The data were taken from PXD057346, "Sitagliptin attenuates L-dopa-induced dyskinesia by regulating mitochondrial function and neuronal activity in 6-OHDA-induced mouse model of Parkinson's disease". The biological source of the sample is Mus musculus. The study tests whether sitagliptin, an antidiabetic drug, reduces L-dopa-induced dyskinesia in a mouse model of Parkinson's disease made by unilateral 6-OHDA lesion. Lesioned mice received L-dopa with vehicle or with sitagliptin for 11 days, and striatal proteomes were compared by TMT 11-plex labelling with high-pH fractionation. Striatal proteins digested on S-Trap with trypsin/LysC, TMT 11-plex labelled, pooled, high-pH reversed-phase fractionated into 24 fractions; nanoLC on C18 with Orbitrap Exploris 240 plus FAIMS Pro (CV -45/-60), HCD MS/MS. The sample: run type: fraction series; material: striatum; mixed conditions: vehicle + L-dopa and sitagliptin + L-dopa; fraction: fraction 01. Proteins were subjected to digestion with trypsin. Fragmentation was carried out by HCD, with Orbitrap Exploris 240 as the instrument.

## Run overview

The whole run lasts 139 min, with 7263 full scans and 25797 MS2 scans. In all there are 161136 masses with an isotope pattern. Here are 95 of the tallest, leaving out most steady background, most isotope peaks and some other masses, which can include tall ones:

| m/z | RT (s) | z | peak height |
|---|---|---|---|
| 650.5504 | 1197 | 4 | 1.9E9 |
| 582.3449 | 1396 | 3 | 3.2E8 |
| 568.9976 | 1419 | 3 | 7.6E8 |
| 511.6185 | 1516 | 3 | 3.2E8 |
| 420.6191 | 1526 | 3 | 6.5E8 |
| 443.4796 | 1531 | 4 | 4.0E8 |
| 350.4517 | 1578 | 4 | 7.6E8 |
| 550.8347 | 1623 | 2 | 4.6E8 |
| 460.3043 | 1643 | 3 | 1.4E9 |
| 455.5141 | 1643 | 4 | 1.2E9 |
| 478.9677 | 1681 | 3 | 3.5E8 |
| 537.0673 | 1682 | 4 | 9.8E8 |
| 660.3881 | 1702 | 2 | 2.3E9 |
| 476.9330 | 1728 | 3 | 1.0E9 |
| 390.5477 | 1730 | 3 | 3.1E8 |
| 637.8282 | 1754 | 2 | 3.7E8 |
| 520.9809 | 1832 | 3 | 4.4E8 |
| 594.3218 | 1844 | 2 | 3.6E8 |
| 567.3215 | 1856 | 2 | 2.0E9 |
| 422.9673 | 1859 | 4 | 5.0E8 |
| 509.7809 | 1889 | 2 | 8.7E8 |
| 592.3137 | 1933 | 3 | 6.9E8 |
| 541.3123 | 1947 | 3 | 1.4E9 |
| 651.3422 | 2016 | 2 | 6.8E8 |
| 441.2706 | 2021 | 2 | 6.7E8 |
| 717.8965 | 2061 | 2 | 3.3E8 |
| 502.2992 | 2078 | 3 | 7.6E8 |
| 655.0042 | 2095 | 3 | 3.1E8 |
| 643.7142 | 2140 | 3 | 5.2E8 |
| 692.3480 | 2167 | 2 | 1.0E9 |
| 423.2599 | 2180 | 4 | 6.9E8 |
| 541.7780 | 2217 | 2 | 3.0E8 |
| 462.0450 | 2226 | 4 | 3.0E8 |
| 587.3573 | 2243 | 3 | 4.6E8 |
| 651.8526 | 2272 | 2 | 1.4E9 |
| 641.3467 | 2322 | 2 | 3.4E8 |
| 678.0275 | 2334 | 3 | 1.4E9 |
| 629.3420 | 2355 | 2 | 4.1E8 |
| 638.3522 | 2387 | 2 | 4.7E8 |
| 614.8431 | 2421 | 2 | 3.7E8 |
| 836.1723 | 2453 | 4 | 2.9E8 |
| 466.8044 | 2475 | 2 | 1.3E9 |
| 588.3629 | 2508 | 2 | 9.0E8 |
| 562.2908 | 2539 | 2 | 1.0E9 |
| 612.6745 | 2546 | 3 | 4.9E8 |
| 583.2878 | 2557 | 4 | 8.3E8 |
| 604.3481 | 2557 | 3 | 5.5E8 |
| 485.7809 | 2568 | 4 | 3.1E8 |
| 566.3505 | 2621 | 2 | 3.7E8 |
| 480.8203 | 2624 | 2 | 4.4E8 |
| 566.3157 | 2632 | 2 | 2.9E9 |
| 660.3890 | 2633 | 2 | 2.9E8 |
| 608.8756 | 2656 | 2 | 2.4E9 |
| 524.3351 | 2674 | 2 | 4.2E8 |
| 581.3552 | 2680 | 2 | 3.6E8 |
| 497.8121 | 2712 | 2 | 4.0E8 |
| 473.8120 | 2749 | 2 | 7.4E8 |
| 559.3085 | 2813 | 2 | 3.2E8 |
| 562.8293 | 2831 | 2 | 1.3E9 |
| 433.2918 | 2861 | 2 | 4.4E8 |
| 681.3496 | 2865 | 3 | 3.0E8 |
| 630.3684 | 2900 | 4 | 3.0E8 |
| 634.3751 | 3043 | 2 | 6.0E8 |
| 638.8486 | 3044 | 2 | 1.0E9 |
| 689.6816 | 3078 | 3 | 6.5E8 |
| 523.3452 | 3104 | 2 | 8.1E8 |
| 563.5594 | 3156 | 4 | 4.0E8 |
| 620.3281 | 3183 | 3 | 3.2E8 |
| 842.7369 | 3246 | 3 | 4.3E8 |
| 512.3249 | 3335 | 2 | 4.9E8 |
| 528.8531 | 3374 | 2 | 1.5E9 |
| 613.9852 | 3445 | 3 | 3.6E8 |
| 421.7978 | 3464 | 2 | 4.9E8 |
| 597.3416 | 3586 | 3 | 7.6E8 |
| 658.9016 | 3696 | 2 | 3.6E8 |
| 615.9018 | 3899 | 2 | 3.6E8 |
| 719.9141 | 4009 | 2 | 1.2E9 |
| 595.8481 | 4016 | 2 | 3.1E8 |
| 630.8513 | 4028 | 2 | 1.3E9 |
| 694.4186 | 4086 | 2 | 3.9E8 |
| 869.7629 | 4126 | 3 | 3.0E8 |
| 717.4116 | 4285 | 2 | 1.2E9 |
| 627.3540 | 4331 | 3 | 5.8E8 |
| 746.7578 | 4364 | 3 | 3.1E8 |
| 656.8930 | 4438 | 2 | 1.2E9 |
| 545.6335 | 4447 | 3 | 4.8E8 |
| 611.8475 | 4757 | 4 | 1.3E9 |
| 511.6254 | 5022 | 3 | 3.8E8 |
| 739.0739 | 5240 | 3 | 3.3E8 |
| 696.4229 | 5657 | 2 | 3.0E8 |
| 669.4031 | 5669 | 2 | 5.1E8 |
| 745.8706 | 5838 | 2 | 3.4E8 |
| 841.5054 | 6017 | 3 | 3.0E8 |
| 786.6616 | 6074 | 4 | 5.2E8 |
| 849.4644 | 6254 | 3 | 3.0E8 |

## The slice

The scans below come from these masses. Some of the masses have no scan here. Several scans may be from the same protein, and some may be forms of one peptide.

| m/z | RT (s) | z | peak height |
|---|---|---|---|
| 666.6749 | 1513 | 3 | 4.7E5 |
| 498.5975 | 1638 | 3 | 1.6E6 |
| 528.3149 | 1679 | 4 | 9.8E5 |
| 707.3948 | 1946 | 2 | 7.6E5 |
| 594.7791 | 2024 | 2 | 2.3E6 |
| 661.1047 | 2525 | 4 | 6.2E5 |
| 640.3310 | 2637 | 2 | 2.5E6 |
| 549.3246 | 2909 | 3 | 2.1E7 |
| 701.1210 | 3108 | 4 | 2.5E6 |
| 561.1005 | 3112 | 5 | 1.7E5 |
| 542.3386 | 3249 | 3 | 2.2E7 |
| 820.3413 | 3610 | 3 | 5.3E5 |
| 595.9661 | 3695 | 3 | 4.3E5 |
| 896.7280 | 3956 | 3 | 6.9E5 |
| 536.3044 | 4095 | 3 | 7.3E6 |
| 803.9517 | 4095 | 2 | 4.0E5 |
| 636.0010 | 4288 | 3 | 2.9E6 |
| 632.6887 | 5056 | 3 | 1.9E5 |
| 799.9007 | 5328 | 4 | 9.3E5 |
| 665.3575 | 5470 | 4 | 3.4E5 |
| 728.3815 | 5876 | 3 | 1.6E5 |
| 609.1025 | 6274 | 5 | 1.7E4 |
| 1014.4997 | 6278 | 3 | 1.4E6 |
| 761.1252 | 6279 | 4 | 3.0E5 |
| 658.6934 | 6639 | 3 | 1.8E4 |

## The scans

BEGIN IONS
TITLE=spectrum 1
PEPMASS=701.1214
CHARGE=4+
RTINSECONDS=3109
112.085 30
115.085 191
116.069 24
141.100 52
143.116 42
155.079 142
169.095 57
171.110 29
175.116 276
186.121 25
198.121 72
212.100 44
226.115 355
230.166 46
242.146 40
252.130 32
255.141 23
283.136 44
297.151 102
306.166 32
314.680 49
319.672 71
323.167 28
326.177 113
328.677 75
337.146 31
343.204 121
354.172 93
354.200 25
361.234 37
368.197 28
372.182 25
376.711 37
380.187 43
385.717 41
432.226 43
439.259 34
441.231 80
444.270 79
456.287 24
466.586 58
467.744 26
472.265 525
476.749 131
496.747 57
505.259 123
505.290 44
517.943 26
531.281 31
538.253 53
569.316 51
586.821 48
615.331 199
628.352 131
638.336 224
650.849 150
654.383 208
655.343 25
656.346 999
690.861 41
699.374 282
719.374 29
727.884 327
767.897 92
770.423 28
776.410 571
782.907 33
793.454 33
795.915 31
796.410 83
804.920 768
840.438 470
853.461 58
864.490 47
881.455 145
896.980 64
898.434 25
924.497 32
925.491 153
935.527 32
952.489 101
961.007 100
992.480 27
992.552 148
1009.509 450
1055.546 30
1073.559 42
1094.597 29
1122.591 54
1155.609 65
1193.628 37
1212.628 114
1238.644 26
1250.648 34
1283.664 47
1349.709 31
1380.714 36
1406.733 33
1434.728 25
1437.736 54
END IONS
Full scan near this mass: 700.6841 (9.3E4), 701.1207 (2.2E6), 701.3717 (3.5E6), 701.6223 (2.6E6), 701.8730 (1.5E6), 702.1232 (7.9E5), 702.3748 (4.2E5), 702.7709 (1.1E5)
Match: (tmt)-NQPSPQAGLAGPGPAGYGAARPTIPAR (0.99)
From: Synaptojanin-1 (Synj1, Q8CHC4)
Fragment ions: {"b(4)": 656.346, "y(17)++": 804.920, "y(16)++": 776.410, "b(2)": 472.265, "y(18)++": 840.438, "b(8)": 1009.509, "int(QP)": 226.115, "y(15)++": 727.884, "y(14)++": 699.374, "y(1)": 175.116, "b(4)-H2O": 638.336, "y(6)": 654.383, "y(12)++": 615.331, "y(20)++": 925.491, "y(13)++": 650.849, "y(10)-NH3": 992.552, "b(6)": 881.455, "int(GP)": 155.079, "a(4)": 628.352, "y(3)": 343.204, "y(12)-NH3": 1212.628, "y(3)-NH3": 326.177, "int(PQA)": 297.151, "b(7)": 952.489, "y(21)++": 961.007, "int(PQAG)": 354.172, "y(16)-NH3++": 767.897, "y(17)-NH3++": 796.410, "a(2)": 444.270, "int(QP-CO)": 198.121, "y(11)-NH3": 1155.609, "y(19)++": 896.980, "y(14)+++": 466.586, "a(6)": 853.461, "int(PA)": 169.095, "y(15)-NH3": 1437.736, "b(9)": 1122.591, "int(PSPQAG)": 538.253, "int(PA-CO)": 141.100, "b(3)": 569.316, "y(11)++": 586.821, "y(13)-NH3": 1283.664, "y(8)-NH3": 864.490, "intact tag": 230.166, "y(10)++": 505.290, "int(AGPG)": 283.136, "int(GPG)": 212.100, "int(PGPAG)": 380.187, "y(23)++": 1073.559, "int(GL-CO)": 143.116, "y(14)-NH3++": 690.861, "int(AGL)": 242.146, "b(10)": 1193.628, "y(14)-NH3": 1380.714, "y(4)-NH3": 439.259, "b(11)": 1250.648, "y(7)-NH3": 793.454, "int(PGP)": 252.130, "a(7)": 924.497, "y(9)-NH3": 935.527, "y(17)-H2O++": 795.915, "immonium R-NH3": 112.085, "int(GL)": 171.110, "a(9)": 1094.597, "y(15)-NH3++": 719.374, "int(PGPA)": 323.167, "b(8)-NH3": 992.480, "y(16)+++": 517.943, "y(4)": 456.287}

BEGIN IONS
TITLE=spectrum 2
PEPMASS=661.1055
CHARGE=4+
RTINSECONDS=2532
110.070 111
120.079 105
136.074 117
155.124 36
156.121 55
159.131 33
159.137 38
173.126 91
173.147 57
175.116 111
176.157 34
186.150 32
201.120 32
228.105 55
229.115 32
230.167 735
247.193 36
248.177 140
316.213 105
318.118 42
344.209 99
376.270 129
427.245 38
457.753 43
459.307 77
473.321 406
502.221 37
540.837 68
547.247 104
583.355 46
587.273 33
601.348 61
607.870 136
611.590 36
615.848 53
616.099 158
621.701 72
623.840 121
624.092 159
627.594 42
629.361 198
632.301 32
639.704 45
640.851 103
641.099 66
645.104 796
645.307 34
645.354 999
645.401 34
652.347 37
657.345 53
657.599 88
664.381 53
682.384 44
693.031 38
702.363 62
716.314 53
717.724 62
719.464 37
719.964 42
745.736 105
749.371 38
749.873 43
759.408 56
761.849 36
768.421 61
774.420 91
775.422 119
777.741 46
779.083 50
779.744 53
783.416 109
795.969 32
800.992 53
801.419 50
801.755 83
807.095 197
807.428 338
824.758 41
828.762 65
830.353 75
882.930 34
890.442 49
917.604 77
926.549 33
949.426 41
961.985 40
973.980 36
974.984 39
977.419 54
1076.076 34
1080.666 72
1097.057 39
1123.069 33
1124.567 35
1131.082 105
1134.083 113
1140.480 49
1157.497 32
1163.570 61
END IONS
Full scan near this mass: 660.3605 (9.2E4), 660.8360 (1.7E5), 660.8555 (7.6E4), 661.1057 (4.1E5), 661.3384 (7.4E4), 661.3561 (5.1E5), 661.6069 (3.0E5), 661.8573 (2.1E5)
Match: (tmt)-NM(ox)C(cam)ENFYK(tmt)YSK(tmt)PK(tmt) (0.99)
From: Synaptojanin-1 (Synj1, Q8CHC4)
Fragment ions: {"parent-CH4SO++++ isotope": 645.354, "parent-CH4SO++++": 645.104, "intact tag": 230.167, "y(2)": 473.321, "y(1)": 376.270, "immonium Y": 136.074, "immonium F": 120.079, "a(1)": 316.213, "b(1)": 344.209, "y(4)": 917.604, "y(4)++": 459.307, "b(5)-CH4SO": 830.353, "y(5)": 1080.666, "y(5)++": 540.837, "y(11)+++": 717.724, "b(6)-CH4SO": 977.419, "y(7)++": 800.992, "b(4)-CH4SO": 716.314, "y(10)+++": 664.381, "b(7)-CH4SO": 1140.480, "y(8)+++": 583.355, "y(6)++ isotope": 719.964, "b(2)-CH4SO": 427.245, "y(6)++": 719.464, "b(12)-H2O++": 1124.567, "y(11)++": 1076.076, "b(3)-CH4SO": 587.273}

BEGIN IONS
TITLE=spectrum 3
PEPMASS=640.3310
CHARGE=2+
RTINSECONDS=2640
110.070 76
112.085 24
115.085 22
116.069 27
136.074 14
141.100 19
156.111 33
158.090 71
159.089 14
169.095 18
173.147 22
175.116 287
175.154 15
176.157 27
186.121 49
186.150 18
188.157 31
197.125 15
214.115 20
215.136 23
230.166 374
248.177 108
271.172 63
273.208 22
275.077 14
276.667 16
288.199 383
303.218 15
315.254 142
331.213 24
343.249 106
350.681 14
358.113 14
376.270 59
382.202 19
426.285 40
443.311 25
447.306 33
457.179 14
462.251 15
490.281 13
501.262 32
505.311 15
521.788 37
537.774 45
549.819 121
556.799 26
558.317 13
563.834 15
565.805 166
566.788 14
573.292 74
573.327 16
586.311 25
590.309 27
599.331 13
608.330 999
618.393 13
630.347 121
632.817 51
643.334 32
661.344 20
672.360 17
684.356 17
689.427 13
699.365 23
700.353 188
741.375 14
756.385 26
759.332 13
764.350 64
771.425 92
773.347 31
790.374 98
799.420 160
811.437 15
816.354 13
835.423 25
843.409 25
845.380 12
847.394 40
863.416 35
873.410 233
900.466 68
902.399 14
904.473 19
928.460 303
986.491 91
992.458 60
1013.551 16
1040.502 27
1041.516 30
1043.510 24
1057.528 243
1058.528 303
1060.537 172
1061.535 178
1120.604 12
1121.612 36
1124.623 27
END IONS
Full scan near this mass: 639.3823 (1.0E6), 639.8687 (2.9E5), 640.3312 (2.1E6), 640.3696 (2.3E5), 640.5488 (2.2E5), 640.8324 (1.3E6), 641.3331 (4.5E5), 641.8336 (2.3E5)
Match: (tmt)-LM(ox)C(cam)GGVEIR (0.99)
From: Synaptojanin-1 (Synj1, Q8CHC4)
Fragment ions: {"parent-CH4SO++": 608.330, "y(2)": 288.199, "intact tag": 230.166, "b(7)-CH4SO": 928.460, "y(1)": 175.116, "y(8)-CH4SO": 873.410, "b(5)-CH4SO": 700.353, "b(6)-CH4SO": 799.420, "a(1)": 315.254, "y(6)": 630.347, "b(1)": 343.249, "y(7)": 790.374, "y(1)-NH3": 158.090, "b(5)": 764.350, "y(2)-NH3": 271.172, "b(7)": 992.458, "b(2)-CH4SO": 426.285, "b(6)": 863.416, "b(4)-CH4SO": 643.334, "y(7)-NH3": 773.347, "a(6)": 835.423, "b(3)-CH4SO": 586.311, "immonium R-NH3": 112.085, "int(GGV)": 214.115, "y(5)": 573.327, "int(C(cam)GG)": 275.077, "b(2)": 490.281}

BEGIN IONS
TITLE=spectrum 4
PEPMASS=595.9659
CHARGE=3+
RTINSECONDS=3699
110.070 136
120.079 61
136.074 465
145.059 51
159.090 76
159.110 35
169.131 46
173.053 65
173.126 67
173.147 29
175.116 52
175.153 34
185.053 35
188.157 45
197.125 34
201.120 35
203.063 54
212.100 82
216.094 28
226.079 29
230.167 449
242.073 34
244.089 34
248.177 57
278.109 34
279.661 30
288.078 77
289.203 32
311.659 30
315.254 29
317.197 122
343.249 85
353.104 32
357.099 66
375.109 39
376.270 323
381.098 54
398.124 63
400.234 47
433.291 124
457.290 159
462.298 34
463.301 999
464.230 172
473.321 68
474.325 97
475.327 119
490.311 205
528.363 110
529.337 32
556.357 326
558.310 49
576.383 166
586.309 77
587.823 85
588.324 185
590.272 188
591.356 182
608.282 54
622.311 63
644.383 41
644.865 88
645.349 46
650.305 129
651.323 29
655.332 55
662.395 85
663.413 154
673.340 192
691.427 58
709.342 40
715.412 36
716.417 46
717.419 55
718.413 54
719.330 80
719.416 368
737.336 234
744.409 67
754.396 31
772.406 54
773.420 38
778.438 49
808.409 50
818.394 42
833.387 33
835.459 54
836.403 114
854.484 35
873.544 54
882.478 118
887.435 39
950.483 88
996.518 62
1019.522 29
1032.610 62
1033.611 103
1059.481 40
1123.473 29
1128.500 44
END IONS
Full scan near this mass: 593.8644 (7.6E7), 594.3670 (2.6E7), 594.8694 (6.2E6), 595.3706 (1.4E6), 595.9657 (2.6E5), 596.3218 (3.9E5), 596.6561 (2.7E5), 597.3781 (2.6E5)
Match: (tmt)-SM(ox)WSVN(deam)GDSISK(tmt) (0.98)
From: Synaptojanin-1 (Synj1, Q8CHC4)
Fragment ions: {"y(2)": 463.301, "intact tag": 230.167, "y(1)": 376.270, "b(4)": 737.336, "b(4)-CH4SO": 673.340, "b(2)": 464.230, "y(3)": 576.383, "y(4)": 663.413, "b(3)": 650.305, "b(1)": 317.197, "b(5)": 836.403, "y(7)": 950.483, "b(4)-H2O": 719.330, "b(3)-CH4SO": 586.309, "int(N(deam)GD)": 288.078, "immonium W": 159.090, "a(3)": 622.311, "y(6)": 835.459, "b(5)-CH4SO": 772.406, "a(5)": 808.409, "y(5)": 778.438, "b(2)-CH4SO": 400.234, "b(5)-H2O": 818.394, "b(8)-CH4SO": 1059.481, "a(4)": 709.342, "int(N(deam)GDS)": 375.109, "b(6)-CH4SO": 887.435, "a(1)": 289.203, "b(8)": 1123.473}

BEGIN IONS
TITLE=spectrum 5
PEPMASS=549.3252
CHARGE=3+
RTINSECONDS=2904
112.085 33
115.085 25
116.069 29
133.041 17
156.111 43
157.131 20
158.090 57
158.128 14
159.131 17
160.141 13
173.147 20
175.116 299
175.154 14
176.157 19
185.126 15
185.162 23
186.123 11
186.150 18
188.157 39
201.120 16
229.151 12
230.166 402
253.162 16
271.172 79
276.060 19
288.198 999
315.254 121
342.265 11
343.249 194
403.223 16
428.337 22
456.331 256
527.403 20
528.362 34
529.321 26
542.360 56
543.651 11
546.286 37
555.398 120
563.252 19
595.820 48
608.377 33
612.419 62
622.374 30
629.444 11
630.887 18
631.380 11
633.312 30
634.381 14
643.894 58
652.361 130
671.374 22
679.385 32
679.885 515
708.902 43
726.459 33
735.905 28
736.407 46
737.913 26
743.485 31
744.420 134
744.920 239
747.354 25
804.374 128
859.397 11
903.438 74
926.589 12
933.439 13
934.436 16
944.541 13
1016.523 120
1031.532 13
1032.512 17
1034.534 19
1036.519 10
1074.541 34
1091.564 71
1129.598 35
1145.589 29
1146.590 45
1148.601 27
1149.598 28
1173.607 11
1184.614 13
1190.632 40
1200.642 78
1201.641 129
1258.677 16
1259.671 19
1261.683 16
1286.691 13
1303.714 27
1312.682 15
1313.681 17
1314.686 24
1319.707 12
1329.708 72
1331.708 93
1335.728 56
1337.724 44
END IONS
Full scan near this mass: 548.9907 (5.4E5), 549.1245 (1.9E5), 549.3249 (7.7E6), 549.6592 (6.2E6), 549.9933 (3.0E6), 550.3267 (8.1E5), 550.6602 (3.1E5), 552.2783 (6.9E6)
Match: (tmt)-ILVGNK(tmt)C(cam)DLR (0.99)
From: Ras-related protein Rab-33B (Rab33b, O35963)
Fragment ions: {"y(2)": 288.198, "b(8)++": 679.885, "intact tag": 230.166, "y(1)": 175.116, "b(2)": 456.331, "b(1)": 343.249, "y(9)++": 652.361, "a(1)": 315.254, "b(3)": 555.398, "y(2)-NH3": 271.172, "y(7)": 1091.564, "b(4)": 612.419, "y(1)-NH3": 158.090, "b(6)++": 542.360, "y(8)++": 595.820, "y(8)": 1190.632, "y(7)++": 546.286, "y(7)-NH3": 1074.541, "immonium R-NH3": 112.085, "b(5)": 726.459, "int(K(tmt)C(cam)D)": 633.312, "b(7)++": 622.374, "y(9)": 1303.714, "int(GNK(tmt))": 529.321, "int(NK(tmt)C(cam)D)": 747.354, "a(2)": 428.337, "b(8)-NH3++": 671.374, "a(3)": 527.403, "int(C(cam)D)": 276.060, "y(4)": 563.252, "immonium C(cam)": 133.041, "y(3)": 403.223, "y(9)-NH3": 1286.691, "y(8)-NH3": 1173.607, "parent-NH3+++": 543.651}

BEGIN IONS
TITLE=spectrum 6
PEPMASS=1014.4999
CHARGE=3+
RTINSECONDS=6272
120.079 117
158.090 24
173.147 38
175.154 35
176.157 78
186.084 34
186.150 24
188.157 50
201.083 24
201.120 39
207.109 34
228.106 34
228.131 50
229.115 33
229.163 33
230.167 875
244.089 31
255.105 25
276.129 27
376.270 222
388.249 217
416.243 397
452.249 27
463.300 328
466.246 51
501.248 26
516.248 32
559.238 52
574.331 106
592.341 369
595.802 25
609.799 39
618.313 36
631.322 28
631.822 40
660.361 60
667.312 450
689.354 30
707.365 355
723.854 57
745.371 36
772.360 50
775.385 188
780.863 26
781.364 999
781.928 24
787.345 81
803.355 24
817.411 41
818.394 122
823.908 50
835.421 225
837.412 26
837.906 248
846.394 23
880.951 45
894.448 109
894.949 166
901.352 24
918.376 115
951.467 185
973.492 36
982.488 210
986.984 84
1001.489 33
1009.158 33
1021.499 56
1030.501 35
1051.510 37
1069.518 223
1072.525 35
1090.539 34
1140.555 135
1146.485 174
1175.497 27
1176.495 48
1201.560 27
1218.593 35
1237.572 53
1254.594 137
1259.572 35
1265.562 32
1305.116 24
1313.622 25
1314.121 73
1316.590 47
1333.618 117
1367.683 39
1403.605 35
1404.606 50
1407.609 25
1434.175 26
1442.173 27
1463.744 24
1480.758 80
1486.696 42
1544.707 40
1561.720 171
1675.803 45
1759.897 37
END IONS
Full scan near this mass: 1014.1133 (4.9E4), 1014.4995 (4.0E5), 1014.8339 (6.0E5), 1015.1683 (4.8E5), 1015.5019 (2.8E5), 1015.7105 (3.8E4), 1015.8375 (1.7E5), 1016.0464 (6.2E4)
Match: (tmt)-WPFDRSAEDLDLLNASFQDESK(tmt) (0.99)
From: Synaptojanin-1 (Synj1, Q8CHC4)
Fragment ions: {"b(11)++": 781.364, "intact tag": 230.167, "b(9)++": 667.312, "b(1)": 416.243, "y(3)": 592.341, "y(4)": 707.365, "y(2)": 463.300, "b(12)++": 837.906, "y(5)": 835.421, "y(7)": 1069.518, "y(1)": 376.270, "a(1)": 388.249, "y(6)": 982.488, "b(4)": 775.385, "b(14)++": 951.467, "b(11)": 1561.720, "b(13)++ isotope": 894.949, "y(9)": 1254.594, "y(8)": 1140.555, "y(5)-NH3": 818.394, "immonium F": 120.079, "b(9)": 1333.618, "b(13)++": 894.448, "y(3)-H2O": 574.331, "b(15)++": 986.984, "y(11)": 1480.758, "y(21)++ isotope": 1314.121, "b(3)": 660.361, "b(10)++": 723.854, "b(16)-H2O++": 1021.499, "y(9)-NH3": 1237.572, "b(5)++": 466.246, "int(LN)": 228.131, "b(11)-H2O++": 772.360, "b(9)-NH3": 1316.590, "y(5)-H2O": 817.411, "b(11)-NH3": 1544.707, "y(10)": 1367.683, "b(8)++": 609.799, "int(DL-CO)": 201.120, "y(7)-H2O": 1051.510, "b(7)-NH3": 1072.525, "b(8)": 1218.593, "b(16)++": 1030.501, "int(NA)": 186.084, "b(6)-NH3": 1001.489, "int(DL)": 229.115, "int(PFDR)": 516.248, "int(QD)": 244.089, "y(4)-H2O": 689.354, "int(FQ)": 276.129, "b(8)-NH3": 1201.560, "b(6)-NH3++": 501.248, "y(21)++": 1313.622, "int(NA-CO)": 158.090, "y(21)-NH3++": 1305.116, "y(11)-NH3": 1463.744, "int(AE)": 201.083}

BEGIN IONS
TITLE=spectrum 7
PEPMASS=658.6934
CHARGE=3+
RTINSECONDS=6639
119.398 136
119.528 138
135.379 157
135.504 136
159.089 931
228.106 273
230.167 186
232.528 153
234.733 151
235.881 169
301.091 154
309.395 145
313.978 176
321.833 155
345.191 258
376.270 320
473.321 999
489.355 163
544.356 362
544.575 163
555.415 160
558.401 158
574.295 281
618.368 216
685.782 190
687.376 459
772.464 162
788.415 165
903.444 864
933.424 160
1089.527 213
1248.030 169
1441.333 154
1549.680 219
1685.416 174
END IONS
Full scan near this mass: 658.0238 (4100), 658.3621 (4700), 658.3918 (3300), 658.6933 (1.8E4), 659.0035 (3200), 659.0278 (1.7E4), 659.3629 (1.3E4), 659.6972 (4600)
Match: (tmt)-N(deam)QTLTDWLLDAPK(tmt) (0.98)
From: Synaptojanin-1 (Synj1, Q8CHC4)
Fragment ions: {"y(2)": 473.321, "immonium W": 159.089, "b(6)": 903.444, "b(4)": 687.376, "y(3)": 544.356, "y(1)": 376.270, "b(3)": 574.295, "b(1)": 345.191, "b(7)": 1089.527, "intact tag": 230.167, "b(5)": 788.415, "y(5)": 772.464}

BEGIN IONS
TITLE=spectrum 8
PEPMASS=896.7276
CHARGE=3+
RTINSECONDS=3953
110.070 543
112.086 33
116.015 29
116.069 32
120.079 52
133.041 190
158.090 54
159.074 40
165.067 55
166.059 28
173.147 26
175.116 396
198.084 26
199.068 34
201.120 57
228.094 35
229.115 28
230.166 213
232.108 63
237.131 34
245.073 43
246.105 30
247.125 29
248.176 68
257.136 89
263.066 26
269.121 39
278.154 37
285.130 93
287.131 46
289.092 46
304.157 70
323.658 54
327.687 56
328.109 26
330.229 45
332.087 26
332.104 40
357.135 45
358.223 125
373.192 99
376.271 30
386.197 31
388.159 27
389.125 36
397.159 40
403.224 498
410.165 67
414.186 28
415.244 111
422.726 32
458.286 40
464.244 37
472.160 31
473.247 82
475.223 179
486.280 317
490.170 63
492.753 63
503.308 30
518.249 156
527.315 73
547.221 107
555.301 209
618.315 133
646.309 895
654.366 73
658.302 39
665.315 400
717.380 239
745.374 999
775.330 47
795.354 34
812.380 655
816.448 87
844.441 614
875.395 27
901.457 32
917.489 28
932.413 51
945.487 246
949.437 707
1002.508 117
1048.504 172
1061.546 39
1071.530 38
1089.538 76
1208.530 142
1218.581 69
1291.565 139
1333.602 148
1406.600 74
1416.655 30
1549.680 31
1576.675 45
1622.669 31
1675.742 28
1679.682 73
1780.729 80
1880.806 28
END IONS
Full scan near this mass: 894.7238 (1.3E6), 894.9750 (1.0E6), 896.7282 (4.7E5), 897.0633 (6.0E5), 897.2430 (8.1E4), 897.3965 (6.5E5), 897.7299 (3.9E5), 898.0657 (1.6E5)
Match: (tmt)-QGAC(cam)VVTGSEDM(ox)C(cam)VHFFDVER (0.99)
From: WD repeat-containing protein 13 (Wdr13, Q91V09)
Fragment ions: {"b(5)": 745.374, "b(4)": 646.309, "y(7)": 949.437, "y(6)": 812.380, "b(6)": 844.441, "immonium H": 110.070, "y(3)": 403.224, "y(5)": 665.315, "y(1)": 175.116, "b(3)": 486.280, "b(7)": 945.487, "a(5)": 717.380, "intact tag": 230.166, "immonium C(cam)": 133.041, "y(7)++": 475.223, "y(8)": 1048.504, "y(4)": 518.249, "b(11)": 1333.602, "y(9)": 1208.530, "y(10)-CH4SO": 1291.565, "a(4)": 618.315, "b(1)": 358.223, "b(8)": 1002.508, "b(2)": 415.244, "int(HFFD)": 547.221, "int(HF)": 285.130, "int(HF-CO)": 257.136, "a(6)": 816.448, "y(15)-CH4SO": 1780.729, "b(9)": 1089.538, "y(11)-CH4SO": 1406.600, "y(14)-CH4SO": 1679.682, "y(2)": 304.157, "b(10)": 1218.581, "int(FFD)": 410.165, "int(VT)": 201.120, "y(1)-NH3": 158.090, "immonium F": 120.079, "y(7)-NH3": 932.413, "int(GAC(cam))": 289.092, "y(2)-NH3": 287.131, "a(1)": 330.229, "b(13)-CH4SO": 1576.675, "int(ED)": 245.073, "int(TG)": 159.074, "int(SED)": 332.104, "int(C(cam)VH)": 397.159, "a(3)": 458.286, "a(9)": 1061.546, "b(9)-H2O": 1071.530, "int(GSED)": 389.125, "int(TGS-H2O)": 228.094, "y(6)-NH3": 795.354, "int(VH)": 237.131, "immonium R-NH3": 112.086, "y(3)-NH3": 386.197, "b(13)-H2O": 1622.669, "int(TGS)": 246.105, "a(7)": 917.489, "b(14)-CH4SO": 1675.742, "int(VE)": 229.115, "int(GAC(cam)V)": 388.159, "parent-CH4SO+++": 875.395, "int(DM(ox))": 263.066}

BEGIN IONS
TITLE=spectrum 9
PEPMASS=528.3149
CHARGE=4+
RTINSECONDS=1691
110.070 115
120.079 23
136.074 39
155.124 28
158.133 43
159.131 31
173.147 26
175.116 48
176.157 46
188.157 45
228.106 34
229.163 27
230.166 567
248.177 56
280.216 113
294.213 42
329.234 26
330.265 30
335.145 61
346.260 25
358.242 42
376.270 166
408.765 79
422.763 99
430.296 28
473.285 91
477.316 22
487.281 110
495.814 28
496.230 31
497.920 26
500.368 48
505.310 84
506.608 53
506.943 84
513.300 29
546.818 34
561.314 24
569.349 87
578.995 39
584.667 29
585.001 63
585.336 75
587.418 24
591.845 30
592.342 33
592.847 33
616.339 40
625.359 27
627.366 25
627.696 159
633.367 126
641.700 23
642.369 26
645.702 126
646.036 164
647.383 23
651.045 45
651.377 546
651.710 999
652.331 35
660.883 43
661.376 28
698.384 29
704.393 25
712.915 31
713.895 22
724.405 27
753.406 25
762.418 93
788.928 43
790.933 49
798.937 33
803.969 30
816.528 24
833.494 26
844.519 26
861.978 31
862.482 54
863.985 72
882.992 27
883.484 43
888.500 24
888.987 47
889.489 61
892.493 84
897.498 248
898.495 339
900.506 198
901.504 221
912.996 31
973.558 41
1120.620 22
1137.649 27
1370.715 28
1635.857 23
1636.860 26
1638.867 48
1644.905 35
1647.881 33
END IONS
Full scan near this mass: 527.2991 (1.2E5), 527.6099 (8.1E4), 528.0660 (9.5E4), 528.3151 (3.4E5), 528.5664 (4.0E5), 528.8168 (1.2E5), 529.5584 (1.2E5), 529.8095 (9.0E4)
Match: (tmt)-K(tmt)QEEFK(tmt)QEK(tmt) (0.99)
From: Coiled-coil domain-containing protein 174 (Ccdc174, Q3U155)
Fragment ions: {"intact tag": 230.166, "y(1)": 376.270, "y(3)": 633.367, "b(4)++": 487.281, "b(3)++": 422.763, "y(8)++": 762.418, "y(5)++": 569.349, "y(2)": 505.310, "b(2)++": 358.242, "b(1)++": 294.213, "b(4)": 973.558, "y(3)-NH3": 616.339, "b(8)+++": 578.995, "y(7)++": 698.384, "y(4)++": 495.814, "y(6)-NH3++": 625.359, "b(3)": 844.519, "y(8)-H2O++": 753.406, "b(1)": 587.418, "a(3)": 816.528, "immonium F": 120.079, "b(5)": 1120.620}

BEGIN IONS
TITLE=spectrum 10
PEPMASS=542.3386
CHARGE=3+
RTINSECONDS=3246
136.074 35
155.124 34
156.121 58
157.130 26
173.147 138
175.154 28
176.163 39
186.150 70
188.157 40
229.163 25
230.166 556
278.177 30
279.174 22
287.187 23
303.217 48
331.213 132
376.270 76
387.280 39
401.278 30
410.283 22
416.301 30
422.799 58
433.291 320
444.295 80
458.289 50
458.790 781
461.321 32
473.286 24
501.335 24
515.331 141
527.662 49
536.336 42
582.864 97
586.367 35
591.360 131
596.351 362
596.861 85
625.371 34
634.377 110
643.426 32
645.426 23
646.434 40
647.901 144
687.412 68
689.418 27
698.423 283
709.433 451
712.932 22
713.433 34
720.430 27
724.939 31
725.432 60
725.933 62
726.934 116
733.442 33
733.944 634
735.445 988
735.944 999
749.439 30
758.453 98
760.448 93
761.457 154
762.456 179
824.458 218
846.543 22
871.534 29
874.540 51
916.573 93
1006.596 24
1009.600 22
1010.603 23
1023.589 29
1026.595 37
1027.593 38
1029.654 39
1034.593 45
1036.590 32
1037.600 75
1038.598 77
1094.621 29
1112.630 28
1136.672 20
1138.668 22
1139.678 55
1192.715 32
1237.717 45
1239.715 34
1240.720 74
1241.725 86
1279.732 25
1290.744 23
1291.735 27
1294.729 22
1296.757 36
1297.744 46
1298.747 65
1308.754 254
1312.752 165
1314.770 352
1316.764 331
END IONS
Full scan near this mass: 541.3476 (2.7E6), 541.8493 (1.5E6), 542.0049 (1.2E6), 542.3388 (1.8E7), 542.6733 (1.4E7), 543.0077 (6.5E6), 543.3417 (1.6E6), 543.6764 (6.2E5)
Match: (tmt)-TLK(tmt)DLYGK(tmt) (0.99)
From: Synaptojanin-1 (Synj1, Q8CHC4)
Fragment ions: {"b(4)++": 458.790, "intact tag": 230.166, "y(4)": 709.433, "y(3)": 596.351, "y(2)": 433.291, "y(5)": 824.458, "y(7)++": 647.901, "b(5)++": 515.331, "b(1)": 331.213, "y(6)++": 591.360, "b(4)": 916.573, "b(6)++": 596.861, "b(2)": 444.295, "y(1)": 376.270, "a(1)": 303.217, "parent-H2O+++": 536.336, "b(5)": 1029.654, "int(LK(tmt)D)": 586.367, "immonium Y": 136.074, "b(7)++": 625.371, "b(6)": 1192.715, "b(3)++": 401.278, "a(2)": 416.301}

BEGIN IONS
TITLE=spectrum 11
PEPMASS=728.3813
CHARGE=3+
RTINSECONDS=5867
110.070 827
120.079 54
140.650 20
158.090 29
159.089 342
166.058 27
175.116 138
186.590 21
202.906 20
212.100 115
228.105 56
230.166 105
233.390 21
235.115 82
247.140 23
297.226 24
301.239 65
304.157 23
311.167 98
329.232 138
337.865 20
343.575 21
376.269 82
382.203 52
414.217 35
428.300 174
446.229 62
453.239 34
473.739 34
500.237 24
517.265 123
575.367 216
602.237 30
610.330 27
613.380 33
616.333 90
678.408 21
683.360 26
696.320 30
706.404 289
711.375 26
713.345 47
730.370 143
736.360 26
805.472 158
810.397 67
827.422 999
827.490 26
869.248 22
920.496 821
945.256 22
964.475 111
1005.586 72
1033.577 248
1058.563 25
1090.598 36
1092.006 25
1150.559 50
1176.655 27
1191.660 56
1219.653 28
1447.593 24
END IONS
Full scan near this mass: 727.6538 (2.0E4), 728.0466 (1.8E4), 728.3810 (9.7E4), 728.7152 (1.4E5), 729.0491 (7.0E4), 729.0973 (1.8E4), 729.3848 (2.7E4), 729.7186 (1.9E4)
Match: (tmt)-VVFMVDLWHPNVAAAER (0.99)
From: Aspartate beta-hydroxylase domain-containing protein 2 (Asphd2, Q80VP9)
Fragment ions: {"y(8)": 827.422, "immonium H": 110.070, "b(6)": 920.496, "immonium W": 159.089, "b(4)": 706.404, "b(7)": 1033.577, "b(3)": 575.367, "b(2)": 428.300, "b(5)": 805.472, "y(7)": 730.370, "b(1)": 329.232, "y(1)": 175.116, "y(5)": 517.265, "int(PN)": 212.100, "y(9)": 964.475, "intact tag": 230.166, "int(PNV)": 311.167, "y(6)": 616.333, "int(HP)": 235.115, "a(7)": 1005.586, "y(8)-NH3": 810.397, "a(1)": 301.239, "y(4)": 446.229, "a(8)": 1191.660, "immonium F": 120.079, "int(PNVA)": 382.203, "y(10)": 1150.559, "y(7)-NH3": 713.345, "y(8)++": 414.217, "y(9)-H2O++": 473.739, "int(PNVAA)": 453.239, "y(1)-NH3": 158.090, "b(8)": 1219.653, "y(5)-NH3": 500.237, "y(2)": 304.157, "int(VF)": 247.140, "a(4)": 678.408}

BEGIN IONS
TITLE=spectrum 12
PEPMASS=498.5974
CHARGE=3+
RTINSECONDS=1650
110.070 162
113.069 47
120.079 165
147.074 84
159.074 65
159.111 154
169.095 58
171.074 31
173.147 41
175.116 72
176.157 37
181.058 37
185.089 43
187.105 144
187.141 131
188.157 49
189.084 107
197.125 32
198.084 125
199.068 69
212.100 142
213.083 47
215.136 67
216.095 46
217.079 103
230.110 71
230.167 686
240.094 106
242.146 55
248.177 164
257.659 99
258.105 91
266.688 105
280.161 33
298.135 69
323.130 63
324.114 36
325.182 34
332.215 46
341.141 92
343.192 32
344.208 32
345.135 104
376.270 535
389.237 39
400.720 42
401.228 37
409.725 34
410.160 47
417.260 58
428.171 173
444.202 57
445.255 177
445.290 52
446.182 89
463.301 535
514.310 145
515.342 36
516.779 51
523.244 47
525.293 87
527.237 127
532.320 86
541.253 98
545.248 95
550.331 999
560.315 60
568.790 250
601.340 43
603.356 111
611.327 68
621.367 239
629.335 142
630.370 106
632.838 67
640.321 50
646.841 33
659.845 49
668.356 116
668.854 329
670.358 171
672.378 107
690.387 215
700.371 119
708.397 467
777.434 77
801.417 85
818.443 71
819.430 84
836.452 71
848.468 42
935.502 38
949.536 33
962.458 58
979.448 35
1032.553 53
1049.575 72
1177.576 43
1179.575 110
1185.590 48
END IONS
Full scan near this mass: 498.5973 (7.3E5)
Match: VSEQTLQSASSK(tmt) (0.99)
From: Synaptojanin-1 (Synj1, Q8CHC4)
Fragment ions: {"y(3)": 550.331, "intact tag": 230.167, "y(1)": 376.270, "y(2)": 463.301, "y(5)": 708.397, "y(4)": 621.367, "y(5)-H2O": 690.387, "a(2)": 159.111, "b(2)": 187.105, "b(5)-H2O": 527.237, "y(4)-H2O": 603.356, "int(SEQ)": 345.135, "b(5)": 545.248, "int(SEQT)": 446.182, "y(3)-H2O": 532.320, "y(6)-NH3": 819.430, "y(6)": 836.452, "y(6)-H2O": 818.443, "b(3)-H2O": 298.135, "b(2)-H2O": 169.095, "b(4)": 444.202, "y(2)-H2O": 445.290, "b(6)-H2O": 640.321, "int(QTL-H2O)": 325.182, "y(6)-H2O++": 409.725, "y(7)": 949.536, "int(QTL)": 343.192}

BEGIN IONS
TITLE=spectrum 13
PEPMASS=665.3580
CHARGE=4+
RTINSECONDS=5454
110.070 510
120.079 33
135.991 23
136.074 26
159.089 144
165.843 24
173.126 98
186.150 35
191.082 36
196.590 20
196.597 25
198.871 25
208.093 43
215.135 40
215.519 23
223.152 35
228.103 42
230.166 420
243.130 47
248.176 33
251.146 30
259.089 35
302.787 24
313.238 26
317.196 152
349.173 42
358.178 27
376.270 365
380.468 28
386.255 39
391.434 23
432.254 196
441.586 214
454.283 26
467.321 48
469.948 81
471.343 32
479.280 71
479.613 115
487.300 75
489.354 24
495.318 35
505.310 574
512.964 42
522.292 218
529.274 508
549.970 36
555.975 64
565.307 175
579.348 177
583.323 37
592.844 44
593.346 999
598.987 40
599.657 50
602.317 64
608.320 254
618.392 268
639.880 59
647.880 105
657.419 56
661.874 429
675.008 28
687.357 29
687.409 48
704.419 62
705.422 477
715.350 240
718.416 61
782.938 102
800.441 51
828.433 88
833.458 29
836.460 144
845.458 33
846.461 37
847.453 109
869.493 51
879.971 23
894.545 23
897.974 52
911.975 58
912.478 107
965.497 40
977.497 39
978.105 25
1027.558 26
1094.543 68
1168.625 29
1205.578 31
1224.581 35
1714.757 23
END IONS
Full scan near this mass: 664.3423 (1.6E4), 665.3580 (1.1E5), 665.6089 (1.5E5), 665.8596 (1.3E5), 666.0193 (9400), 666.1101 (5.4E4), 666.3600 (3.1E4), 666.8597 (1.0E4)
Match: (tmt)-SPDWIK(tmt)HLEEEMSLEK(tmt) (0.99)
From: Synaptojanin-1 (Synj1, Q8CHC4)
Fragment ions: {"b(6)++": 593.346, "y(2)": 505.310, "immonium H": 110.070, "b(3)": 529.274, "y(4)": 705.422, "b(7)++": 661.874, "intact tag": 230.166, "y(1)": 376.270, "y(3)": 618.392, "b(11)+++": 608.320, "b(4)": 715.350, "b(9)+++": 522.292, "b(7)+++": 441.586, "b(10)+++": 565.307, "b(1)": 317.196, "y(5)": 836.460, "immonium W": 159.089, "b(8)+++ isotope": 479.613, "b(10)++": 847.453, "b(11)++ isotope": 912.478, "b(9)++": 782.938, "b(5)": 828.433, "y(2)-H2O": 487.300, "b(8)+++": 479.280, "y(7)": 1094.543, "b(8)++": 718.416, "b(11)++": 911.975, "int(WIK(tmt))": 657.419, "int(PDWIK(tmt))": 869.493, "a(5)": 800.441, "y(4)-H2O": 687.409, "int(K(tmt)H-CO)": 467.321, "int(LE)": 243.130, "int(LE-CO)": 215.135, "y(6)": 965.497, "a(2)": 386.255, "b(12)++": 977.497, "int(HL-CO)": 223.152, "int(EE)": 259.089, "int(K(tmt)H)": 495.318, "int(IK(tmt))": 471.343, "y(8)-H2O": 1205.578, "int(HL)": 251.146, "a(4)": 687.357}

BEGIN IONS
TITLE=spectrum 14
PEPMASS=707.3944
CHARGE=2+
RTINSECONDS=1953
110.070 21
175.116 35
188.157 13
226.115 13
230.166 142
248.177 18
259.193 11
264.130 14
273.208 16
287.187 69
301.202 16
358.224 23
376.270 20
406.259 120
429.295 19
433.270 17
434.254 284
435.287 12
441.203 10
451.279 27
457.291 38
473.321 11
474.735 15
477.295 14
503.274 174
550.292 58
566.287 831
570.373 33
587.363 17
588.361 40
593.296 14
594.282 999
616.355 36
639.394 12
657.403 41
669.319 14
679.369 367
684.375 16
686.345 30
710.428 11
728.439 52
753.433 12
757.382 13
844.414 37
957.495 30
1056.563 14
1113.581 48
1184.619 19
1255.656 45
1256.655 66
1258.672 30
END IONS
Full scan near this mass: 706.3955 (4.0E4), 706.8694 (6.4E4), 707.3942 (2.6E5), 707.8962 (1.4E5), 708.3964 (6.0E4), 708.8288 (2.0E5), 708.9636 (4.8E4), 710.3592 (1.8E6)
Match: (tmt)-AGVISAPQSQAR (0.90)
From: Synaptojanin-1 (Synj1, Q8CHC4)
Fragment ions: {"intact tag": 230.166, "b(6)": 728.439, "y(11)": 1113.581, "b(5)": 657.403, "b(3)": 457.291, "y(8)": 844.414, "y(1)": 175.116, "b(4)": 570.373, "y(6)": 686.345, "y(9)": 957.495, "b(2)": 358.224, "a(3)": 429.295, "b(1)": 301.202, "a(1)": 273.208, "y(10)": 1056.563, "y(6)-NH3": 669.319, "y(7)": 757.382, "b(5)-H2O": 639.394, "b(6)-H2O": 710.428}

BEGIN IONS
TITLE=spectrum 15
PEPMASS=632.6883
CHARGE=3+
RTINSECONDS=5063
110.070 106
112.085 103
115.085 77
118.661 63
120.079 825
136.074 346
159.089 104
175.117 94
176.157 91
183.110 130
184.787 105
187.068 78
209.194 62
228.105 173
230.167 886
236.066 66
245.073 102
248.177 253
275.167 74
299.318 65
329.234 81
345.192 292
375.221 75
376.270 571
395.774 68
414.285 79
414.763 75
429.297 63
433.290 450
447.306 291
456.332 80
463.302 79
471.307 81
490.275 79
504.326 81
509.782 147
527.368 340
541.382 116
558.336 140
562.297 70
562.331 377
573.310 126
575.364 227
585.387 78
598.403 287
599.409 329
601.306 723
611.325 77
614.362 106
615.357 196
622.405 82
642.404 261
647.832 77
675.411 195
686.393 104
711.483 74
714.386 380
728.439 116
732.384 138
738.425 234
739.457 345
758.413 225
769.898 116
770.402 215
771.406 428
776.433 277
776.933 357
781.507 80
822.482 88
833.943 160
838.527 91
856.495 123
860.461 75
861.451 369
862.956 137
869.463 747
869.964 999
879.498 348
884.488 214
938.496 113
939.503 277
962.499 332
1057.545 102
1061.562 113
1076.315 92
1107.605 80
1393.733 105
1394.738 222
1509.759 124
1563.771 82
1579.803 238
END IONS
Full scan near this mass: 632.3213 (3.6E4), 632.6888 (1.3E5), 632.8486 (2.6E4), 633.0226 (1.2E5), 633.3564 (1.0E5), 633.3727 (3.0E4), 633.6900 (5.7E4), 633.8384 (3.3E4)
Match: (tmt)-N(deam)AGQIFRGFLEGK(tmt) (0.99)
From: Synaptojanin-1 (Synj1, Q8CHC4)
Fragment ions: {"intact tag": 230.167, "immonium F": 120.079, "b(4)": 601.306, "y(1)": 376.270, "y(2)": 433.290, "b(5)": 714.386, "y(3)": 562.331, "b(6)": 861.451, "y(12)++ isotope": 776.933, "y(6)": 879.498, "b(1)": 345.192, "y(12)++": 776.433, "y(4)": 675.411, "b(11)++": 732.384, "a(4)": 573.310, "a(5)": 686.393, "immonium R-NH3": 112.085, "b(8)-NH3": 1057.545, "y(5)": 822.482, "b(9)++": 611.325}

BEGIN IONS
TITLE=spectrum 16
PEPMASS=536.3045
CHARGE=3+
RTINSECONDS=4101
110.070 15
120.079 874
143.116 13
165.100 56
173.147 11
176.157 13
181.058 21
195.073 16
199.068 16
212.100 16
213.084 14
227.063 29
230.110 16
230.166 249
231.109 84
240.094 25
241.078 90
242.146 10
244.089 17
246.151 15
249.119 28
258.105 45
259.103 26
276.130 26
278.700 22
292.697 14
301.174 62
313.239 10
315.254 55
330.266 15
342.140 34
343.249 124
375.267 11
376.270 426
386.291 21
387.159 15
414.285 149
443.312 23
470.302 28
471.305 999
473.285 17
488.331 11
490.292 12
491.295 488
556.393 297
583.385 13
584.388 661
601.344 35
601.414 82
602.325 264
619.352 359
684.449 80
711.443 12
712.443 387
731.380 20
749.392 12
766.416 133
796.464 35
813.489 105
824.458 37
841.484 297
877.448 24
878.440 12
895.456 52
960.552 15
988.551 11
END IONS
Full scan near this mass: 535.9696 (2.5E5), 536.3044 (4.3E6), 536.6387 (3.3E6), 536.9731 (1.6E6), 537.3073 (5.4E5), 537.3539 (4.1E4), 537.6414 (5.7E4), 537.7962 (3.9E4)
Match: (tmt)-LAGIQEFQDK(tmt) (0.99)
From: Synaptojanin-1 (Synj1, Q8CHC4)
Fragment ions: {"b(3)": 471.305, "immonium F": 120.079, "b(4)": 584.388, "y(2)": 491.295, "y(1)": 376.270, "b(5)": 712.443, "y(3)": 619.352, "b(6)": 841.484, "a(4)": 556.393, "y(3)-NH3": 602.325, "intact tag": 230.166, "b(2)": 414.285, "y(4)": 766.416, "b(1)": 343.249, "a(6)": 813.489, "a(5)": 684.449, "y(3)-H2O++": 301.174, "a(1)": 315.254, "y(5)": 895.456, "int(QE)": 258.105, "b(6)-NH3": 824.458, "y(3)-H2O": 601.344, "int(FQ)": 276.130, "int(QE-H2O)": 240.094, "y(5)-H2O": 877.448, "a(3)": 443.312, "a(2)": 386.291, "int(QD)": 244.089, "y(2)-H2O": 473.285, "int(QE-CO)": 230.110, "y(2)++": 246.151, "a(7)": 960.552, "y(5)-NH3": 878.440, "y(4)-NH3": 749.392, "b(7)": 988.551, "int(IQ)": 242.146}

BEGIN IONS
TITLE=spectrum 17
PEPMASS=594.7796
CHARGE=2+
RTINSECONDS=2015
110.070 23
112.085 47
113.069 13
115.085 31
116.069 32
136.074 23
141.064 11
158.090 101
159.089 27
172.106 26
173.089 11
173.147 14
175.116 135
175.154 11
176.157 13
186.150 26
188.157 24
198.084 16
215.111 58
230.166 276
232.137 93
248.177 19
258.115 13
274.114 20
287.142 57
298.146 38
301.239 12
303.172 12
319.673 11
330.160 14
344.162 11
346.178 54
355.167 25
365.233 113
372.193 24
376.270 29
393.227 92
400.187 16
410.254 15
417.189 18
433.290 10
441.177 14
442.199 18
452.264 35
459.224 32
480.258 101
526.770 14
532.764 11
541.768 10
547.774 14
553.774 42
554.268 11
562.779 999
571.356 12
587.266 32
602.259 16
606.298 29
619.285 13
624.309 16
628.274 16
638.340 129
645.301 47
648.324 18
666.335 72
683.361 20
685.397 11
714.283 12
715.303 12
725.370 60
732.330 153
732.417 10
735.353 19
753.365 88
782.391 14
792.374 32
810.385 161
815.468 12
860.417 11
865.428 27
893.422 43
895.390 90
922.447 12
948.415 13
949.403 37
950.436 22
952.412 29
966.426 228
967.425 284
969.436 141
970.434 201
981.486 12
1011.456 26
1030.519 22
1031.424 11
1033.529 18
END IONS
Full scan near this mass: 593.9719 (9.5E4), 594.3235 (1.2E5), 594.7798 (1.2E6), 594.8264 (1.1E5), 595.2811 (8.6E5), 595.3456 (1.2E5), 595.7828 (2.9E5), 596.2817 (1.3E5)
Match: (tmt)-YSWSGM(ox)GR (0.99)
From: Aspartate beta-hydroxylase domain-containing protein 2 (Asphd2, Q80VP9)
Fragment ions: {"parent-CH4SO++": 562.779, "intact tag": 230.166, "b(5)": 810.385, "y(7)-CH4SO": 732.330, "y(1)": 175.116, "a(3)": 638.340, "a(1)": 365.233, "b(2)": 480.258, "y(1)-NH3": 158.090, "y(2)": 232.137, "b(1)": 393.227, "b(4)": 753.365, "b(3)": 666.335, "a(4)": 725.370, "y(2)-NH3": 215.111, "immonium R-NH3": 112.085, "y(6)-CH4SO": 645.301, "b(6)-CH4SO": 893.422, "a(2)": 452.264, "y(5)-CH4SO": 459.224, "b(5)-H2O": 792.374, "immonium W": 159.089, "y(4)-CH4SO": 372.193, "immonium Y": 136.074, "b(7)-CH4SO": 950.436, "b(4)-H2O": 735.353, "b(3)-H2O": 648.324, "a(5)": 782.391}

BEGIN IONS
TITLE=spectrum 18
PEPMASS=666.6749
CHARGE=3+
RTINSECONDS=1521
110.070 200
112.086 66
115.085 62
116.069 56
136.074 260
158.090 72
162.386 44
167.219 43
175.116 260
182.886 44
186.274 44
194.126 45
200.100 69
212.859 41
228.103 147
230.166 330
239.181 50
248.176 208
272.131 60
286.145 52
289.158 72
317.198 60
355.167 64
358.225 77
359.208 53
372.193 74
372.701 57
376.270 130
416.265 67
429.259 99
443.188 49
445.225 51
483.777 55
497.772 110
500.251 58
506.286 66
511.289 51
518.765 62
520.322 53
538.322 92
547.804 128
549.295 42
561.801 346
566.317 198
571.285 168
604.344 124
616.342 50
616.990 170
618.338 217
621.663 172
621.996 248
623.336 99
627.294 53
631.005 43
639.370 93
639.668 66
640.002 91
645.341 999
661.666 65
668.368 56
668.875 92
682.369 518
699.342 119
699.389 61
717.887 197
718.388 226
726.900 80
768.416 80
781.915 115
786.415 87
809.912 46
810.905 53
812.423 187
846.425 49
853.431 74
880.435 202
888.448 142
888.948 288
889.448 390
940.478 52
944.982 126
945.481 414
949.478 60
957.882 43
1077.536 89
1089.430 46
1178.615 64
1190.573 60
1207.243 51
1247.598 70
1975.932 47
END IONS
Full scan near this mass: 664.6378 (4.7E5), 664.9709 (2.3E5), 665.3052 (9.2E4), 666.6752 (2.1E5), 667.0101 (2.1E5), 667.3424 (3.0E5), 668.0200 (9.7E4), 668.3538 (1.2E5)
Match: (tmt)-SVSR(me2)GSYQLQAQM(ox)NR (0.55); another sequence or form (0.45)
From: WD repeat-containing protein 13 (Wdr13, Q91V09), if the peptide is right
Fragment ions: {"parent-CH4SO+++": 645.341, "b(10)++": 682.369, "b(8)++": 561.801, "intact tag": 230.166, "y(1)": 175.116, "immonium Y": 136.074, "b(11)++ isotope": 718.388, "b(9)++": 618.338, "b(11)++": 717.887, "y(7)-CH4SO": 812.423, "y(5)-CH4SO": 571.285, "y(6)-CH4SO": 699.342, "b(12)++": 781.915, "b(7)++": 497.772, "y(3)-CH4SO": 372.193, "y(1)-NH3": 158.090, "y(2)": 289.158, "y(11)-CH4SO": 1247.598, "b(2)": 416.265, "immonium R-NH3": 112.086, "y(10)-CH4SO": 1190.573, "b(1)": 317.198, "y(2)-NH3": 272.131, "y(4)-CH4SO": 500.251, "y(8)-CH4SO": 940.478, "b(13)-H2O++": 846.425}

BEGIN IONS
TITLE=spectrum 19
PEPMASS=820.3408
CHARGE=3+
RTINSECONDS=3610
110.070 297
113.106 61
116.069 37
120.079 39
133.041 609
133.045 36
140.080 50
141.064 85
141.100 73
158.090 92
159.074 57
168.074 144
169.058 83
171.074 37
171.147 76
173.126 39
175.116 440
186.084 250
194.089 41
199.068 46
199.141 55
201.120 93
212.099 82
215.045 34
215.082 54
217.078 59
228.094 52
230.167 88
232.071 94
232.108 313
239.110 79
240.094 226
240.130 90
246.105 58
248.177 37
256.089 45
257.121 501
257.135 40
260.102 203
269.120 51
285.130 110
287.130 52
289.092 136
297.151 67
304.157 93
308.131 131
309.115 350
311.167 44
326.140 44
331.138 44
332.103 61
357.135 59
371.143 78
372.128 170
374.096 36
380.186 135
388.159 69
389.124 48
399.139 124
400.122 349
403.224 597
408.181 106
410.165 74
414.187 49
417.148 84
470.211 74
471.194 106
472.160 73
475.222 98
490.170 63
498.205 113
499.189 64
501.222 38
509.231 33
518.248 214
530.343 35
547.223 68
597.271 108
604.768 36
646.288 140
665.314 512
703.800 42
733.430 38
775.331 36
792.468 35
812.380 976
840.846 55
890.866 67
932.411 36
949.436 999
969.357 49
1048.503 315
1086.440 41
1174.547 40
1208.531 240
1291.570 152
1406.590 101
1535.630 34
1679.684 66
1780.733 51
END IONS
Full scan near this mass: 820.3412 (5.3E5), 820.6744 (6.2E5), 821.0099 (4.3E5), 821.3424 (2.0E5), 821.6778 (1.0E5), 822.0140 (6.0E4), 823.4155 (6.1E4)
Relative to scan 8, this peptide measures about 229.16 Da lighter. Shared peaks include that scan's y(3), y(4), y(5), y(6), y(7), y(7)++, y(8) and y(9). Moved by the same mass: scan 8's b(2) to 186.084, b(3) to 257.121, b(4) to 417.148.
Match: QGAC(cam)VVTGSEDM(ox)C(cam)VHFFDVER (0.99)
From: WD repeat-containing protein 13 (Wdr13, Q91V09)
Fragment ions: {"y(7)": 949.436, "y(6)": 812.380, "immonium C(cam)": 133.041, "y(3)": 403.224, "y(5)": 665.314, "b(3)": 257.121, "y(1)": 175.116, "b(4)-NH3": 400.122, "y(8)": 1048.503, "int(C(cam)V-CO)": 232.108, "immonium H": 110.070, "b(2)": 186.084, "y(9)": 1208.531, "b(3)-NH3": 240.094, "y(4)": 518.248, "int(C(cam)V)": 260.102, "y(10)-CH4SO": 1291.570, "b(2)-H2O": 168.074, "int(GAC(cam))": 289.092, "b(4)-H2O": 399.139, "b(5)-H2O": 498.205, "int(HF)": 285.130, "b(6)-H2O": 597.271, "y(11)-CH4SO": 1406.590, "y(7)++": 475.222, "int(AC(cam))": 232.071, "y(2)": 304.157, "int(VT)": 201.120, "a(2)": 158.090, "int(TG-H2O)": 141.064, "b(4)": 417.148, "b(2)-NH3": 169.058, "b(3)-H2O": 239.110, "int(VV-CO)": 171.147, "int(FFD)": 410.165, "int(GAC(cam)V)": 388.159, "int(HFFD)": 547.223, "y(14)-CH4SO": 1679.684, "b(5)-NH3": 499.189, "int(SED)": 332.103, "int(SE)": 217.078, "int(TGS)": 246.105, "int(TG)": 159.074, "int(VV)": 199.141, "int(TGS-H2O)": 228.094, "y(2)-NH3": 287.130, "y(15)-CH4SO": 1780.733, "int(GSED)": 389.124, "int(SE-H2O)": 199.068, "int(AC(cam)V)": 331.138, "b(11)-H2O": 1086.440, "int(HF-CO)": 257.135, "int(VT-CO)": 173.126, "immonium F": 120.079, "y(4)-NH3": 501.222, "y(7)-NH3": 932.411, "y(9)++": 604.768, "y(12)-CH4SO": 1535.630, "int(FFDV)": 509.231}

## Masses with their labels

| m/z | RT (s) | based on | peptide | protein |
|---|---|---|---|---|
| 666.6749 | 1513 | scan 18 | (tmt)-SVSR(me2)GSYQLQAQM(ox)NR (uncertain) | Wdr13, if the peptide is right |
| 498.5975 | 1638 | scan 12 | VSEQTLQSASSK(tmt) | Synj1 |
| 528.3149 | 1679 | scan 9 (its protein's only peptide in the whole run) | (tmt)-K(tmt)QEEFK(tmt)QEK(tmt) | Ccdc174 (rests on one peptide) |
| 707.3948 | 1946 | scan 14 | (tmt)-AGVISAPQSQAR | Synj1 |
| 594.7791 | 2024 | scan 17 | (tmt)-YSWSGM(ox)GR | Asphd2 |
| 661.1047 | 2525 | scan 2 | (tmt)-NM(ox)C(cam)ENFYK(tmt)YSK(tmt)PK(tmt) | Synj1 |
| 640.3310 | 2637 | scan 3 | (tmt)-LM(ox)C(cam)GGVEIR | Synj1 |
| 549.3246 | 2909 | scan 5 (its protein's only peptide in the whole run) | (tmt)-ILVGNK(tmt)C(cam)DLR | Rab33b (rests on one peptide) |
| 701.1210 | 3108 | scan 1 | (tmt)-NQPSPQAGLAGPGPAGYGAARPTIPAR | Synj1 |
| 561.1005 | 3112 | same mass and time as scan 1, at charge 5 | (tmt)-NQPSPQAGLAGPGPAGYGAARPTIPAR | Synj1 |
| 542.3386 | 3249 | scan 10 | (tmt)-TLK(tmt)DLYGK(tmt) | Synj1 |
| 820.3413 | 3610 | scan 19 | QGAC(cam)VVTGSEDM(ox)C(cam)VHFFDVER | Wdr13 |
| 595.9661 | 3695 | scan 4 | (tmt)-SM(ox)WSVN(deam)GDSISK(tmt) | Synj1 |
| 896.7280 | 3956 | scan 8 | (tmt)-QGAC(cam)VVTGSEDM(ox)C(cam)VHFFDVER | Wdr13 |
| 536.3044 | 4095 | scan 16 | (tmt)-LAGIQEFQDK(tmt) | Synj1 |
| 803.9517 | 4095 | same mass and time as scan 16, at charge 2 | (tmt)-LAGIQEFQDK(tmt) | Synj1 |
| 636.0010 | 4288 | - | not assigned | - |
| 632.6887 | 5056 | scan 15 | (tmt)-N(deam)AGQIFRGFLEGK(tmt) | Synj1 |
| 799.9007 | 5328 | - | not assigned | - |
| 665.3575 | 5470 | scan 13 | (tmt)-SPDWIK(tmt)HLEEEMSLEK(tmt) | Synj1 |
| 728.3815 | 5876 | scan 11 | (tmt)-VVFMVDLWHPNVAAAER | Asphd2 |
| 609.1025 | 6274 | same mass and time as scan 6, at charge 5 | (tmt)-WPFDRSAEDLDLLNASFQDESK(tmt) | Synj1 |
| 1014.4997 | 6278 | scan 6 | (tmt)-WPFDRSAEDLDLLNASFQDESK(tmt) | Synj1 |
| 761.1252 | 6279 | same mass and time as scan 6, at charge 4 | (tmt)-WPFDRSAEDLDLLNASFQDESK(tmt) | Synj1 |
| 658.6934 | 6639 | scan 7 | (tmt)-N(deam)QTLTDWLLDAPK(tmt) | Synj1 |

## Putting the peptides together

- Scans 1, 2, 3, 4, 6, 7, 10, 12, 13, 14, 15 and 16: 12 peptides of Synaptojanin-1 (Synj1, Q8CHC4). These scans cover residues 182-190, 288-295, 427-438, 504-515, 519-531, 555-577, 765-777, 815-836, 970-985 and 1172-1210 of its 1574 residues.
- Scans 11 and 17: 2 peptides of Aspartate beta-hydroxylase domain-containing protein 2 (Asphd2, Q80VP9). These scans cover residues 111-118 and 316-332 of its 343 residues.